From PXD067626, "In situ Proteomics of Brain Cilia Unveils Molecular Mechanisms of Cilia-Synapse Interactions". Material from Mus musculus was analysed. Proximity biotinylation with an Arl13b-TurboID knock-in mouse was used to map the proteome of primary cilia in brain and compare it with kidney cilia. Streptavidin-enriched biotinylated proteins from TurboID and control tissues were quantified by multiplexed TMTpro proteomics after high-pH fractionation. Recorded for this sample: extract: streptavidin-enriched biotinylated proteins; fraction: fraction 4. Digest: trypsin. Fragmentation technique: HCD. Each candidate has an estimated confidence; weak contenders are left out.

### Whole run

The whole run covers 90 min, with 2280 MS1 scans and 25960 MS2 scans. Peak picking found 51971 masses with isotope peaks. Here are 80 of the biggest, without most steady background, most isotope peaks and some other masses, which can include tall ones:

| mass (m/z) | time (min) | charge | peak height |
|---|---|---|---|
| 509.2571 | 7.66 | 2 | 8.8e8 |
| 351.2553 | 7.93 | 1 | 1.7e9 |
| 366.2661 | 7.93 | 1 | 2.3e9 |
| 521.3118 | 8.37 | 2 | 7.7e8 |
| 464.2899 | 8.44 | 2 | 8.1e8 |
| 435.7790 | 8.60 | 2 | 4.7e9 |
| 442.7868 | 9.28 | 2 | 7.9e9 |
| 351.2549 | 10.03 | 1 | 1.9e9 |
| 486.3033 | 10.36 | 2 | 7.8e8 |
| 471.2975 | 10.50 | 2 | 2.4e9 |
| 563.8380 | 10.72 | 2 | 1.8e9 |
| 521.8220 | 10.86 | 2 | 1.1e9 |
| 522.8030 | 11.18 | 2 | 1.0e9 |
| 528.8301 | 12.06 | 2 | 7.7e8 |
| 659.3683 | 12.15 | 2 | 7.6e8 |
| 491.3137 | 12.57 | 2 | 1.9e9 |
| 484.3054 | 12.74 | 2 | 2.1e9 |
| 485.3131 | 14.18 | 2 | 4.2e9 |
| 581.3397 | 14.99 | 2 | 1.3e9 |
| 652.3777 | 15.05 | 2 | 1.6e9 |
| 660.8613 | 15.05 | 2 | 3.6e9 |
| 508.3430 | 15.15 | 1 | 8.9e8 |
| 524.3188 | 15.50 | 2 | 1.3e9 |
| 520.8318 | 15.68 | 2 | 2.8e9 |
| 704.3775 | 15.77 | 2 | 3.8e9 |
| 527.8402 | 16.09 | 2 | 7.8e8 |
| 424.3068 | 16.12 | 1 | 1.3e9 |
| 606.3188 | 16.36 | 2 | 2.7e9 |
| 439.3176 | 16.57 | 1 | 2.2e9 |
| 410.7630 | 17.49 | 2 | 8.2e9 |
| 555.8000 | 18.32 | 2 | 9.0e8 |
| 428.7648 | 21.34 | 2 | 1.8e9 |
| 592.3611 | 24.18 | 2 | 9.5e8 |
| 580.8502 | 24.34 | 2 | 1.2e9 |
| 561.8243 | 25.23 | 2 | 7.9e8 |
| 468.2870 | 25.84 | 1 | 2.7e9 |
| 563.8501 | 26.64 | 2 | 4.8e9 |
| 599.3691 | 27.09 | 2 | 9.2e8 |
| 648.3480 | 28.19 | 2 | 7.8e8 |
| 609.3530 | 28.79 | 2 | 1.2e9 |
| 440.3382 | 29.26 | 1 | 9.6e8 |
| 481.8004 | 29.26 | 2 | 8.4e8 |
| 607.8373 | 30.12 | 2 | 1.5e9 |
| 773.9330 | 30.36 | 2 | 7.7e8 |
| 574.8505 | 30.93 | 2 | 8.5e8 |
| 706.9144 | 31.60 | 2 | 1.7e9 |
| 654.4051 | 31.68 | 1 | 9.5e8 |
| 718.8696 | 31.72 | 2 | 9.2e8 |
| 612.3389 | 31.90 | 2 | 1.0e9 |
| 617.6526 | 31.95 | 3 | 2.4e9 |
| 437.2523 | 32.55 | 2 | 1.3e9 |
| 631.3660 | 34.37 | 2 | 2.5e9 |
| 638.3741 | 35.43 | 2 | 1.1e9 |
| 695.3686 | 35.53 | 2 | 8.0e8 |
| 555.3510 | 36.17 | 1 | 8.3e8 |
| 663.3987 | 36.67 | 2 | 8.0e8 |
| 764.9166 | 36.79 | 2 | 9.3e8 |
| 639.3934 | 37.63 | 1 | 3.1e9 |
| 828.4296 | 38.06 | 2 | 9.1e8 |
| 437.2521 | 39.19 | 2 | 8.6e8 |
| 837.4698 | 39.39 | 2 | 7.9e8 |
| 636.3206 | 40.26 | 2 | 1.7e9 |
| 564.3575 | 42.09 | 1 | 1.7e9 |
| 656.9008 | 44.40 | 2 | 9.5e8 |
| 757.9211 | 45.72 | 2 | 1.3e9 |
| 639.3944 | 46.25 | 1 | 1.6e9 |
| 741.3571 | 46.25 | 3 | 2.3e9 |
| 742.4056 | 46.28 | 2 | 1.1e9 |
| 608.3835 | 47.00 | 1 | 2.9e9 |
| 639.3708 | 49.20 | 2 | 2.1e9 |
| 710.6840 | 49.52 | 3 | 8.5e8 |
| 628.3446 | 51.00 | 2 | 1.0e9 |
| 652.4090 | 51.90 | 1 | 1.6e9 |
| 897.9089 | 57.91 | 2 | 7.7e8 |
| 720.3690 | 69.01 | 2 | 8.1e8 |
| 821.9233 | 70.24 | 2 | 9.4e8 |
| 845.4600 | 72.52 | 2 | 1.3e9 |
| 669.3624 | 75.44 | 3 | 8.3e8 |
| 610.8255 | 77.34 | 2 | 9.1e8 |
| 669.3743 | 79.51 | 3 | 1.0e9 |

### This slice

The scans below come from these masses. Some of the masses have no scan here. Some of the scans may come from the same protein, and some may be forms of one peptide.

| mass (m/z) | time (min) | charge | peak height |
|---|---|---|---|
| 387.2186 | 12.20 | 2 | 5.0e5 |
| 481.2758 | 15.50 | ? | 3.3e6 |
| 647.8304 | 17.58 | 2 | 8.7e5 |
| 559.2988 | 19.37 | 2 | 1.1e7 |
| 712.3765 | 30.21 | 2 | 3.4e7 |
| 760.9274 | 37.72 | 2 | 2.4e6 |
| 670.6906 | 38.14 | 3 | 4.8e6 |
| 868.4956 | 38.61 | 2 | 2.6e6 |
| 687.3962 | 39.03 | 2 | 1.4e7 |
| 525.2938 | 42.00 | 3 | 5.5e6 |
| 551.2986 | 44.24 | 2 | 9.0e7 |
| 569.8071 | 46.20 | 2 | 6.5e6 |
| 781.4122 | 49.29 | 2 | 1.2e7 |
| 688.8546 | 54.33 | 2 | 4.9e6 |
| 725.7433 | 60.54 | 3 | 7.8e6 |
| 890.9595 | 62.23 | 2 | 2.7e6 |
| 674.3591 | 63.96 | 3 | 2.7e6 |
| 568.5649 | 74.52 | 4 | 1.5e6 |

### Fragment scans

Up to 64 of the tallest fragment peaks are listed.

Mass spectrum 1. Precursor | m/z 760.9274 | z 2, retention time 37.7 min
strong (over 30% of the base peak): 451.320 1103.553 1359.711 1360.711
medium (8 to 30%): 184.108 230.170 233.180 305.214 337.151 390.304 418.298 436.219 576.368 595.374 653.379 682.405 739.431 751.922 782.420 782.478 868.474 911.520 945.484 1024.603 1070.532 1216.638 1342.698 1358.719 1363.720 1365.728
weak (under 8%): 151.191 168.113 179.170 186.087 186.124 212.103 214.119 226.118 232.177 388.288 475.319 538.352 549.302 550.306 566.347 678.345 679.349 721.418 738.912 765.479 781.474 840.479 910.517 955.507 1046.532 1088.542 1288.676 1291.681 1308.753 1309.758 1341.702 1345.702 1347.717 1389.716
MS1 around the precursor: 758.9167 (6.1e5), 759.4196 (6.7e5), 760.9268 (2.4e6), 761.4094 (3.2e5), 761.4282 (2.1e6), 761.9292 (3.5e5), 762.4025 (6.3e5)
Peptide: [TMTpro]-LGTYESDK[TMTpro] 0.99
Source protein: WD repeat and FYVE domain-containing protein 3 (Wdfy3, Q6VNB8)
Explained peaks:
451.320 → y1
566.347 → y2
653.379 → y3
782.420 → y4
945.484 → y5
1046.532 → y6
1103.553 → y7
418.298 → b1
475.319 → b2
576.368 → b3
739.431 → b4
868.474 → b5
955.507 → b6
1070.532 → b7
721.418 → b4-H2O
390.304 → a1
840.479 → a5
751.922 → prec-H2O++
305.214 → whole tag

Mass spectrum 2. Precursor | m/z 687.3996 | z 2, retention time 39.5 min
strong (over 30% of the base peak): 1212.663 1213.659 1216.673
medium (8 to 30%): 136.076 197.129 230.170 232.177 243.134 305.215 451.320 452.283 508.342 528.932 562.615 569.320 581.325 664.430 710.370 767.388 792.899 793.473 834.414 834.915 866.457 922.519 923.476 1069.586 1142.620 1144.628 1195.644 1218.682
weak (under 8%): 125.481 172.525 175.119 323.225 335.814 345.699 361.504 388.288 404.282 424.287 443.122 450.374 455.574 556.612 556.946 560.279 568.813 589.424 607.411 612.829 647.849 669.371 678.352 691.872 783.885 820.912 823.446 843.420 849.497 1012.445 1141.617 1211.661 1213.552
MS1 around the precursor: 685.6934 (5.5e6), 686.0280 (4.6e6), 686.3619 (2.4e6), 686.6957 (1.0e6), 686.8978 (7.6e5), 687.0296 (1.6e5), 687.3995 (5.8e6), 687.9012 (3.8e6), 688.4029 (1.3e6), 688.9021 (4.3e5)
Peptide: [TMTpro]-FEEGVGK[TMTpro] 0.99
Source protein: Exocyst complex component 8 (Exoc8, Q6PGF7)
Explained peaks:
451.320 → y1
508.342 → y2
607.411 → y3
664.430 → y4
793.473 → y5
922.519 → y6
452.283 → b1
581.325 → b2
710.370 → b3
767.388 → b4
866.457 → b5
923.476 → b6
424.287 → a1
305.215 → whole tag

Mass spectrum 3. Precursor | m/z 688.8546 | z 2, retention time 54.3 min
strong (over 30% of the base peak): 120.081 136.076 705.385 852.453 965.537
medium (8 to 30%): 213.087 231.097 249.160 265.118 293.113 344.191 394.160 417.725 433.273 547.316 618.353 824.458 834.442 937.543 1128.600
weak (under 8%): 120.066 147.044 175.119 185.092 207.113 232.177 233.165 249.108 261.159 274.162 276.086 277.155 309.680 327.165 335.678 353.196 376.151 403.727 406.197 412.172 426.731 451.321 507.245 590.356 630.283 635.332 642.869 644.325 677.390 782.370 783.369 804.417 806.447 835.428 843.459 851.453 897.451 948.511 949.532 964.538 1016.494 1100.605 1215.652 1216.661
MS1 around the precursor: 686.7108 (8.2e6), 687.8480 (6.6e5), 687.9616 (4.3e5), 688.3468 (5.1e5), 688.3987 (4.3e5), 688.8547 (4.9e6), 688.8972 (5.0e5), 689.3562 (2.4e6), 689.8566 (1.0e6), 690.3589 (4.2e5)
Peptide: [TMTpro]-QNASFLYET 0.99
Source protein: Exocyst complex component 8 (Exoc8, Q6PGF7)
Explained peaks:
120.066 → y1
249.108 → y2
412.172 → y3
433.273 → b1
547.316 → b2
618.353 → b3
705.385 → b4
852.453 → b5
965.537 → b6
1128.600 → b7
231.097 → y2-H2O
394.160 → y3-H2O
507.245 → y4-H2O
834.442 → b5-H2O
835.428 → b5-NH3
948.511 → b6-NH3
590.356 → a3
677.390 → a4
824.458 → a5
937.543 → a6
1100.605 → a7
233.165 → internal FL-CO
249.160 → internal LY-CO
261.159 → internal FL
265.118 → internal YE-CO
277.155 → internal LY
293.113 → internal YE
406.197 → internal LYE
120.081 → F immonium
136.076 → Y immonium

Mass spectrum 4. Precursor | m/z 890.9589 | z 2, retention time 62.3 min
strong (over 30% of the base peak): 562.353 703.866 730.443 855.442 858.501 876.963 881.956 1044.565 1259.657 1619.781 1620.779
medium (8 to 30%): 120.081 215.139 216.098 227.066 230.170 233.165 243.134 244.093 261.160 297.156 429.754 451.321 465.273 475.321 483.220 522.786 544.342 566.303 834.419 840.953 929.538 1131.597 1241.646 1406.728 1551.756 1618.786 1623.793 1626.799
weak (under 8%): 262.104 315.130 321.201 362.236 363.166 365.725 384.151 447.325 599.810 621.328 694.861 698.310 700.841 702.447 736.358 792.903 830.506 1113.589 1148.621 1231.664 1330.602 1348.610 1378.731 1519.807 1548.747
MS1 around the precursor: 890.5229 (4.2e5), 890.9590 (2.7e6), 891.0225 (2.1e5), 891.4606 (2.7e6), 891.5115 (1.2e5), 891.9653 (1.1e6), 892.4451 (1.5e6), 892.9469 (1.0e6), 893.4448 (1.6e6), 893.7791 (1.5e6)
Peptide: [TMTpro]-GLSPAQADSQFLEN 0.99
Source protein: Band 4.1-like protein 2 (Epb41l2, O70318)
Explained peaks:
262.104 → y2
362.236 → b1
475.321 → b2
562.353 → b3
730.443 → b5
858.501 → b6
929.538 → b7
1044.565 → b8
1131.597 → b9
1259.657 → b10
1406.728 → b11
1519.807 → b12
244.093 → y2-H2O
544.342 → b3-H2O
1113.589 → b9-H2O
1241.646 → b10-H2O
447.325 → a2
702.447 → a5
830.506 → a6
1231.664 → a10
1378.731 → a11
881.956 → prec-H2O++
215.139 → internal LE-CO
216.098 → internal SQ
233.165 → internal FL-CO
243.134 → internal LE
261.160 → internal FL
297.156 → internal PAQ
315.130 → internal QAD
363.166 → internal SQF
483.220 → internal PAQAD
120.081 → F immonium

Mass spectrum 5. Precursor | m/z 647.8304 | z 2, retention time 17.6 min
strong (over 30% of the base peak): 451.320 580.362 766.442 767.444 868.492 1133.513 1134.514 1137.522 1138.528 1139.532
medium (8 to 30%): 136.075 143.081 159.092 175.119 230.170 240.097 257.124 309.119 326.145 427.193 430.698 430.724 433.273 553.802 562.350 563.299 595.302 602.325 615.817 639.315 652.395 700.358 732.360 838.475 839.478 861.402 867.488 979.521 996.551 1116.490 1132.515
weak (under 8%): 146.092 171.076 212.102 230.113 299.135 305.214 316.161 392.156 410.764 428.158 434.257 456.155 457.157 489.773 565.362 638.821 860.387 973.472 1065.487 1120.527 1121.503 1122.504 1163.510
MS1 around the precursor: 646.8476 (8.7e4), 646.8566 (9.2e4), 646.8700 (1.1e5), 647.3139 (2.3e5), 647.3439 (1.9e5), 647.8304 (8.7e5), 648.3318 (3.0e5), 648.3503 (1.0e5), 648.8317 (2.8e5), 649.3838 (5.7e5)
Peptide: [TMTpro]-EEHC[Carbamidomethyl]IFR 0.85
Source protein: Kinesin-like protein KIF1A (Kif1a, P33173) (or a close relative)
Explained peaks:
175.119 → y1
595.302 → y4
732.360 → y5
861.402 → y6
434.257 → b1
563.299 → b2
700.358 → b3
860.387 → b4
430.698 → b4++
973.472 → b5
638.821 → prec-H2O++
639.315 → prec-NH3++
305.214 → whole tag

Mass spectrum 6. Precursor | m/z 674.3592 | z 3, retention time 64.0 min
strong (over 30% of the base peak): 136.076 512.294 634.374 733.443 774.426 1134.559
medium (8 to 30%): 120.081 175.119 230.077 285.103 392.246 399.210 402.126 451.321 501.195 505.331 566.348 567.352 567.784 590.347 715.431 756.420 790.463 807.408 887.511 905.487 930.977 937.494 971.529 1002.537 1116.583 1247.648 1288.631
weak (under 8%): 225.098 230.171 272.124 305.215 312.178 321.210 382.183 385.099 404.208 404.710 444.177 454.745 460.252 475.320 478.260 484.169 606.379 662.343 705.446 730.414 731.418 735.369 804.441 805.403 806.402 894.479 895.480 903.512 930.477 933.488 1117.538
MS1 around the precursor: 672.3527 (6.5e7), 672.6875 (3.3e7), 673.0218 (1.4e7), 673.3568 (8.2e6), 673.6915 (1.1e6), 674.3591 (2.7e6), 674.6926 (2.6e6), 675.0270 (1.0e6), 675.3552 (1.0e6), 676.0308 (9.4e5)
Peptide: [TMTpro]-SLEVGDNDLVYISHR 0.99
Source protein: Leucine-rich repeat and immunoglobulin-like domain-containing nogo receptor-interacting protein 1 (Lingo1, Q9D1T0) (or a close relative)
Explained peaks:
175.119 → y1
312.178 → y2
399.210 → y3
512.294 → y4
774.426 → y6
887.511 → y7
1002.537 → y8
1116.583 → y9
1288.631 → y11
392.246 → b1
505.331 → b2
634.374 → b3
733.443 → b4
790.463 → b5
905.487 → b6
1134.559 → b8
1247.648 → b9
382.183 → y3-NH3
756.420 → y6-H2O
715.431 → b4-H2O
1117.538 → b8-NH3
606.379 → a3
705.446 → a4
225.098 → internal SH
230.077 → internal DN
272.124 → internal VGD
402.126 → internal GDND
136.076 → Y immonium
305.215 → whole tag

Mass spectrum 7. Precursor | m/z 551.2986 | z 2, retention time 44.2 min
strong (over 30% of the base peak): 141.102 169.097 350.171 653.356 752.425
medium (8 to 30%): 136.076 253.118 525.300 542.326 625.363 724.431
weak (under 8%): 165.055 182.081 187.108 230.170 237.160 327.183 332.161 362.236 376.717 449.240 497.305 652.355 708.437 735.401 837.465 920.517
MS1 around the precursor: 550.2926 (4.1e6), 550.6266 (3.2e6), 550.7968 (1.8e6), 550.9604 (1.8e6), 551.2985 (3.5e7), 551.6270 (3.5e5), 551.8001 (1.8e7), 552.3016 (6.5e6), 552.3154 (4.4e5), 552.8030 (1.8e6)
Peptide: [TMTpro]-GYQVPAY 0.99
Source protein: Synaptogyrin-3 (Syngr3, Q8R191)
Explained peaks:
182.081 → y1
253.118 → y2
350.171 → y3
449.240 → y4
362.236 → b1
525.300 → b2
653.356 → b3
752.425 → b4
920.517 → b6
332.161 → y3-H2O
735.401 → b4-NH3
497.305 → a2
625.363 → a3
724.431 → a4
141.102 → internal PA-CO
169.097 → internal PA
136.076 → Y immonium

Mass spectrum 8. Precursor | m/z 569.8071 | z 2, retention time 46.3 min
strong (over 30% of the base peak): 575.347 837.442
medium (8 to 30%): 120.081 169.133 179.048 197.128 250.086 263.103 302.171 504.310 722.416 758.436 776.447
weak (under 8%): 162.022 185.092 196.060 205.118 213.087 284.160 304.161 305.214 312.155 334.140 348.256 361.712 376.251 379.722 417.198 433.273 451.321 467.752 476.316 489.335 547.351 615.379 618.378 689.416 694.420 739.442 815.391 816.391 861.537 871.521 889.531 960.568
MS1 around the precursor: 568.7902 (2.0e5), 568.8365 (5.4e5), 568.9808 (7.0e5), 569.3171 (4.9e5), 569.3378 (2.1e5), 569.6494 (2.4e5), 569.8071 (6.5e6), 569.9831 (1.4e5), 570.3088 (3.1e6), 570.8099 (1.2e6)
Peptide: [TMTpro]-AGAAFDPVS 0.99
Source protein: Synaptogyrin-3 (Syngr3, Q8R191)
Explained peaks:
205.118 → y2
302.171 → y3
417.198 → y4
376.251 → b1
433.273 → b2
504.310 → b3
575.347 → b4
722.416 → b5
837.442 → b6
284.160 → y3-H2O
348.256 → a1
476.316 → a3
547.351 → a4
694.420 → a5
169.133 → internal PV-CO
185.092 → internal DP-CO
197.128 → internal PV
213.087 → internal DP
263.103 → internal FD
312.155 → internal DPV
334.140 → internal AFD
120.081 → F immonium
305.214 → whole tag

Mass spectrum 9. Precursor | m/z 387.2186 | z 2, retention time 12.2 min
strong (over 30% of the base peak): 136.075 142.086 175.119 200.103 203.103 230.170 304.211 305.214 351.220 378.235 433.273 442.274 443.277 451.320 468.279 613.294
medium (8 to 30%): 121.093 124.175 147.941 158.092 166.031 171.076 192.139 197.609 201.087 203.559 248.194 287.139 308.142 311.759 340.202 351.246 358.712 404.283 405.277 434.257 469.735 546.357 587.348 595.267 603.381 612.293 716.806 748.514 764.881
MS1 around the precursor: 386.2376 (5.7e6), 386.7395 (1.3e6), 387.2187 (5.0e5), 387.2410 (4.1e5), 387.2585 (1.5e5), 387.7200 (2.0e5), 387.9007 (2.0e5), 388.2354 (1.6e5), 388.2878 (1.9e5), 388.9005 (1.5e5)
Peptide: no confident match

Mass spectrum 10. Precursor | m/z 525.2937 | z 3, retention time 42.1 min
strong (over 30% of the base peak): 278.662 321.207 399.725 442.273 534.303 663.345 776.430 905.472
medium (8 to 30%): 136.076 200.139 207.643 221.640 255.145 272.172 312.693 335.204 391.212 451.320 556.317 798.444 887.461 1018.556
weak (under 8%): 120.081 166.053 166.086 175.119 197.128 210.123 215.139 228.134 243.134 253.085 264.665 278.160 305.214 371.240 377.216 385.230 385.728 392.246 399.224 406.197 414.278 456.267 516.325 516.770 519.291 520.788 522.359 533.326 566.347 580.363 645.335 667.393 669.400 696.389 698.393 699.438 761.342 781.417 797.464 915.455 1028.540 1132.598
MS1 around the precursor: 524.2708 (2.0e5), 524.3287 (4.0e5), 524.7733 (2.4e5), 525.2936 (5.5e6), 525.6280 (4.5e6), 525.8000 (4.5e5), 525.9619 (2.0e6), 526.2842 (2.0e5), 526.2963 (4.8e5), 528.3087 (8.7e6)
Peptide: [TMTpro]-HNIEIEYVPR 0.99
Source protein: Leucine-rich repeat and immunoglobulin-like domain-containing nogo receptor-interacting protein 1 (Lingo1, Q9D1T0)
Explained peaks:
175.119 → y1
272.172 → y2
371.240 → y3
534.303 → y4
663.345 → y5
776.430 → y6
905.472 → y7
1018.556 → y8
1132.598 → y9
442.273 → b1
221.640 → b1++
556.317 → b2
278.662 → b2++
669.400 → b3
335.204 → b3++
798.444 → b4
399.725 → b4++
456.267 → b5++
520.788 → b6++
255.145 → y2-NH3
645.335 → y5-H2O
887.461 → y7-H2O
781.417 → b4-NH3
391.212 → b4-NH3++
414.278 → a1
519.291 → prec-H2O+++
197.128 → internal VP
200.139 → internal NI-CO
215.139 → internal IE-CO
228.134 → internal NI
243.134 → internal IE
406.197 → internal IEY
136.076 → Y immonium
305.214 → whole tag

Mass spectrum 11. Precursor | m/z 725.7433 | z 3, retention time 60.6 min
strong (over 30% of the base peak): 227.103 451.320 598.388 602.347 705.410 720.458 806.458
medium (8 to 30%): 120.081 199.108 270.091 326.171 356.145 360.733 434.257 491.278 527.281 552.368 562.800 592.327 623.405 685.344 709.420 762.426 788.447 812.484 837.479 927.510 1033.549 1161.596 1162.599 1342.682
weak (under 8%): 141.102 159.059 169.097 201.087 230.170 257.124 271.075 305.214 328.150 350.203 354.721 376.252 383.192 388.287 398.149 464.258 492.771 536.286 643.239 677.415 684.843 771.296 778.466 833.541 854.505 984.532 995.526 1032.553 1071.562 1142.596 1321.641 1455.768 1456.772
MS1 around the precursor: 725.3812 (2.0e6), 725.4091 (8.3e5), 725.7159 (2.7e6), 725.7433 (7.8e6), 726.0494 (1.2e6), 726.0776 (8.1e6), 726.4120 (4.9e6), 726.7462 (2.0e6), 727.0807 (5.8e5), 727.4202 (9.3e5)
Peptide: [TMTpro]-EPAPLN[Deamidated]GSAAELPATK[TMTpro] 0.99
Source protein: Paralemmin-1 (Palm, Q9Z0P4)
Explained peaks:
451.320 → y1
552.368 → y2
623.405 → y3
720.458 → y4
360.733 → y4++
833.541 → y5
434.257 → b1
602.347 → b3
812.484 → b5
927.510 → b6
984.532 → b7
1071.562 → b8
1142.596 → b9
1342.682 → b11
1455.768 → b12
326.171 → internal PLN[Deamidated]
383.192 → internal PLN[Deamidated]G
305.214 → whole tag
1456.772 → b12 isotope

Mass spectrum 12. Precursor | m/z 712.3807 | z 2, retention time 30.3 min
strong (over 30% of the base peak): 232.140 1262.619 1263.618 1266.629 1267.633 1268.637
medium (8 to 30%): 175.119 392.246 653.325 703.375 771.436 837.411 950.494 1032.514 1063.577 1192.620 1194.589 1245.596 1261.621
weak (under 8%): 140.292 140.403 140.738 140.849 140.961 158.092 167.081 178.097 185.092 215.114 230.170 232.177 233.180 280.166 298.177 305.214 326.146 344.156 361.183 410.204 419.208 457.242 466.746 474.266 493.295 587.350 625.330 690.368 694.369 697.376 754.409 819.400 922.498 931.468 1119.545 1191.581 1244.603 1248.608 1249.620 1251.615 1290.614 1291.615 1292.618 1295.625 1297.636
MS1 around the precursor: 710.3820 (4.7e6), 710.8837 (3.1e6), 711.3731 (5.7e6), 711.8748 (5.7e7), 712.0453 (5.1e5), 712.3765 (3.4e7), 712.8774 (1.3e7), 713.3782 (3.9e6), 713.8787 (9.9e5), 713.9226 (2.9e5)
Peptide: [TMTpro]-STC[Carbamidomethyl]PSLIEGR 0.99
Source protein: Kinesin-like protein KIF1A (Kif1a, P33173)
Explained peaks:
175.119 → y1
232.140 → y2
361.183 → y3
474.266 → y4
587.350 → y5
771.436 → y7
931.468 → y8
1032.514 → y9
392.246 → b1
493.295 → b2
653.325 → b3
837.411 → b5
950.494 → b6
1063.577 → b7
1192.620 → b8
158.092 → y1-NH3
215.114 → y2-NH3
344.156 → y3-NH3
457.242 → y4-NH3
754.409 → y7-NH3
819.400 → b5-H2O
625.330 → a3
922.498 → a6
703.375 → prec-H2O++
280.166 → internal PSL-H2O
298.177 → internal PSL
305.214 → whole tag

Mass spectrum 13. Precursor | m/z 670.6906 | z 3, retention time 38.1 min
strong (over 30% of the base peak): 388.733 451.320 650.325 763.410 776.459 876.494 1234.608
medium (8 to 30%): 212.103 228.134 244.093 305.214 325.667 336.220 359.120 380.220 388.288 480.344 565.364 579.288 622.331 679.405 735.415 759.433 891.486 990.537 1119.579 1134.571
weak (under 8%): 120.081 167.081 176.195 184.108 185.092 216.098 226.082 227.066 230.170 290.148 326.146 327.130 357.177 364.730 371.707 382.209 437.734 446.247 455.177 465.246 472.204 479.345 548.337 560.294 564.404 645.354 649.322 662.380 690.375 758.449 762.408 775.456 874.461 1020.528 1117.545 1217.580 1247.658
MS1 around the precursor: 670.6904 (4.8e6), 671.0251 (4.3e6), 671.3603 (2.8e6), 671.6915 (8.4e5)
Peptide: [TMTpro]-C[Carbamidomethyl]NAIINEDPNNK[TMTpro] 0.99
Source protein: Kinesin-like protein KIF1A (Kif1a, P33173)
Explained peaks:
451.320 → y1
565.364 → y2
679.405 → y3
776.459 → y4
388.733 → y4++
891.486 → y5
446.247 → y5++
1020.528 → y6
1134.571 → y7
1247.658 → y8
465.246 → b1
579.288 → b2
650.325 → b3
763.410 → b4
876.494 → b5
990.537 → b6
1119.579 → b7
1234.608 → b8
548.337 → y2-NH3
662.380 → y3-NH3
758.449 → y4-H2O
759.433 → y4-NH3
380.220 → y4-NH3++
874.461 → y5-NH3
437.734 → y5-NH3++
1117.545 → y7-NH3
1217.580 → b8-NH3
622.331 → a3
735.415 → a4
184.108 → internal PN-CO
212.103 → internal PN
216.098 → internal NE-CO
226.082 → internal NE-H2O
228.134 → internal IN
244.093 → internal NE
326.146 → internal PNN
327.130 → internal DPN
357.177 → internal INE
359.120 → internal NED
472.204 → internal INED
305.214 → whole tag

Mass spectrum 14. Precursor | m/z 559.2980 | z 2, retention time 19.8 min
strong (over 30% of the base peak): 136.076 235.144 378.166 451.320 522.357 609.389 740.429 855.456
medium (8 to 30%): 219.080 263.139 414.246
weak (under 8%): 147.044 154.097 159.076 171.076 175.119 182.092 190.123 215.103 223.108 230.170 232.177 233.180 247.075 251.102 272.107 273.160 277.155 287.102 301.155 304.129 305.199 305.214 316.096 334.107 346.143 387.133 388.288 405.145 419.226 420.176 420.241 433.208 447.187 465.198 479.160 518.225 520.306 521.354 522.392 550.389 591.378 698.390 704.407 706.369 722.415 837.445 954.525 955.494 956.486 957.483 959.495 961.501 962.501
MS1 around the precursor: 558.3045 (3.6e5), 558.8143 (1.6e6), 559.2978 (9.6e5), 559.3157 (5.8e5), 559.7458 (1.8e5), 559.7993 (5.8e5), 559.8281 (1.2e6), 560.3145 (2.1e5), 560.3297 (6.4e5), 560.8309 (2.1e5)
Peptide: YVDMSAK[TMTpro] 0.99
Source protein: ATP synthase peripheral stalk subunit OSCP, mitochondrial (Atp5po, Q9DB20)
Explained peaks:
451.320 → y1
522.357 → y2
609.389 → y3
740.429 → y4
855.456 → y5
954.525 → y6
263.139 → b2
378.166 → b3
591.378 → y3-H2O
722.415 → y4-H2O
837.445 → y5-H2O
419.226 → y5-H2O++
235.144 → a2
159.076 → internal SA
215.103 → internal VD
219.080 → internal MS
247.075 → internal DM
316.096 → internal DMS-H2O
334.107 → internal DMS
346.143 → internal VDM
405.145 → internal DMSA
136.076 → Y immonium
305.214 → whole tag

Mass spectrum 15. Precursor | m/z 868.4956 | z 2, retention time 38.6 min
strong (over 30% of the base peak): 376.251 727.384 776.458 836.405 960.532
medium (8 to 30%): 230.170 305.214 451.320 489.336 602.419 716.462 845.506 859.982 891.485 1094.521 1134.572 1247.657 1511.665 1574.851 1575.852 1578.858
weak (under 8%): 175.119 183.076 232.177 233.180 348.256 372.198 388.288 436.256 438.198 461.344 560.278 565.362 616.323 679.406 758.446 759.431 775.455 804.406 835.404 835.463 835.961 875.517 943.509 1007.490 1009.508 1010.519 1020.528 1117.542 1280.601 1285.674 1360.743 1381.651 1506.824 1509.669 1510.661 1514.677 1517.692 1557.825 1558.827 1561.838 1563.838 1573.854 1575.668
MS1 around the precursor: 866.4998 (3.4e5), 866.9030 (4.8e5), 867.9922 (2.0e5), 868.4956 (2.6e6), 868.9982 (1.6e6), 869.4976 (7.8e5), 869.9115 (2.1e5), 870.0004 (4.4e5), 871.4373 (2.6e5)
Compared with scan 13, this peptide measures about 274.07 Da lighter. Recurring here: scan 13's y1, y2, y3, y4, y5, y6, y7 and y8. Moved by the same mass: scan 13's b3 to 376.251 (b1 here), b4 to 489.336 (b2 here), b5 to 602.419 (b3 here), b6 to 716.462 (b4 here), b7 to 845.506 (b5 here).
Peptide: [TMTpro]-AIINEDPNNK[TMTpro] 0.99
Source protein: Kinesin-like protein KIF1A (Kif1a, P33173)
Explained peaks:
451.320 → y1
565.362 → y2
679.406 → y3
776.458 → y4
891.485 → y5
1020.528 → y6
1134.572 → y7
1247.657 → y8
1360.743 → y9
376.251 → b1
489.336 → b2
602.419 → b3
716.462 → b4
845.506 → b5
960.532 → b6
1285.674 → b9
758.446 → y4-H2O
759.431 → y4-NH3
1117.542 → y7-NH3
943.509 → b6-NH3
348.256 → a1
461.344 → a2
859.982 → prec-NH3++
305.214 → whole tag

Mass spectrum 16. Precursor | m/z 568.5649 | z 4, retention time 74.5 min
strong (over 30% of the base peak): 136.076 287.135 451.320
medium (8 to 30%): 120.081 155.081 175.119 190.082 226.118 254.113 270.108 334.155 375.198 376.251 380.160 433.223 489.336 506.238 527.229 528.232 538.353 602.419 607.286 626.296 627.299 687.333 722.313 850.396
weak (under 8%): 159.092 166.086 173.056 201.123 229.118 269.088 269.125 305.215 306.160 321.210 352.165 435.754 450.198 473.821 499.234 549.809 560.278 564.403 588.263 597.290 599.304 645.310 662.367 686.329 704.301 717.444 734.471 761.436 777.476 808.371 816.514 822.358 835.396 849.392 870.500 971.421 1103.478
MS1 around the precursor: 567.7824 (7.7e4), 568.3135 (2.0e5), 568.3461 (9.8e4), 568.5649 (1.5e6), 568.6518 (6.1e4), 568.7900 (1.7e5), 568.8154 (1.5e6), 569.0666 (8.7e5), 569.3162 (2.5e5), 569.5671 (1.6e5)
Peptide: [TMTpro]-EIDVLEFGESAPAASK[TMTpro] 0.75
Source protein: Paralemmin-1 (Palm, Q9Z0P4), if the peptide is right
Explained peaks:
451.320 → y1
538.353 → y2
777.476 → y5
662.367 → b3
761.436 → b4
120.081 → F immonium
305.215 → whole tag

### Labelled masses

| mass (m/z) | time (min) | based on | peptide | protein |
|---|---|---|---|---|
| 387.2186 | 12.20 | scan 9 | unknown | - |
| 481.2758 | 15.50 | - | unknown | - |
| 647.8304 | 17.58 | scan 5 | [TMTpro]-EEHC[Carbamidomethyl]IFR | Kif1a (or a close relative) |
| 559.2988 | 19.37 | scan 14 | YVDMSAK[TMTpro] | Atp5po |
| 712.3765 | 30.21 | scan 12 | [TMTpro]-STC[Carbamidomethyl]PSLIEGR | Kif1a |
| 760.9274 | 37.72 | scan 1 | [TMTpro]-LGTYESDK[TMTpro] | Wdfy3 |
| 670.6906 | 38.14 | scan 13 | [TMTpro]-C[Carbamidomethyl]NAIINEDPNNK[TMTpro] | Kif1a |
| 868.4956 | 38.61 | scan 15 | [TMTpro]-AIINEDPNNK[TMTpro] | Kif1a |
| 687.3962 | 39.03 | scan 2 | [TMTpro]-FEEGVGK[TMTpro] | Exoc8 |
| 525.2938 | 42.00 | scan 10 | [TMTpro]-HNIEIEYVPR | Lingo1 |
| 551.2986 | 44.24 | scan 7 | [TMTpro]-GYQVPAY | Syngr3 |
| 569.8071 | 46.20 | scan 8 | [TMTpro]-AGAAFDPVS | Syngr3 |
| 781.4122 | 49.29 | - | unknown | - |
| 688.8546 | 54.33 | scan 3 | [TMTpro]-QNASFLYET | Exoc8 |
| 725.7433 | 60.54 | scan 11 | [TMTpro]-EPAPLN[Deamidated]GSAAELPATK[TMTpro] | Palm |
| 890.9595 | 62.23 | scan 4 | [TMTpro]-GLSPAQADSQFLEN | Epb41l2 |
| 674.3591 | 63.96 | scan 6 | [TMTpro]-SLEVGDNDLVYISHR | Lingo1 (or a close relative) |
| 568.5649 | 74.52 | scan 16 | [TMTpro]-EIDVLEFGESAPAASK[TMTpro] (uncertain) | Palm, if the peptide is right |

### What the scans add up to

- Scans 2 and 3: 2 peptides of Exocyst complex component 8 (Exoc8, Q6PGF7). These scans cover residues 667-675 and 684-690 of its 716 residues.
- Scans 5, 12, 13 and 15: 4 peptides of Kinesin-like protein KIF1A (Kif1a, P33173). These scans cover residues 356-367, 538-544 and 1511-1520 of its 1695 residues. 1 of the peptides could also come from a close relative.
- Scans 6 and 10: 2 peptides of Leucine-rich repeat and immunoglobulin-like domain-containing nogo receptor-interacting protein 1 (Lingo1, Q9D1T0). These scans cover residues 165-179 and 585-594 of its 614 residues. 1 of the peptides could also come from a close relative.
- Scans 7 and 8: 2 peptides of Synaptogyrin-3 (Syngr3, Q8R191). These scans cover residues 11-19 and 223-229 of its 229 residues.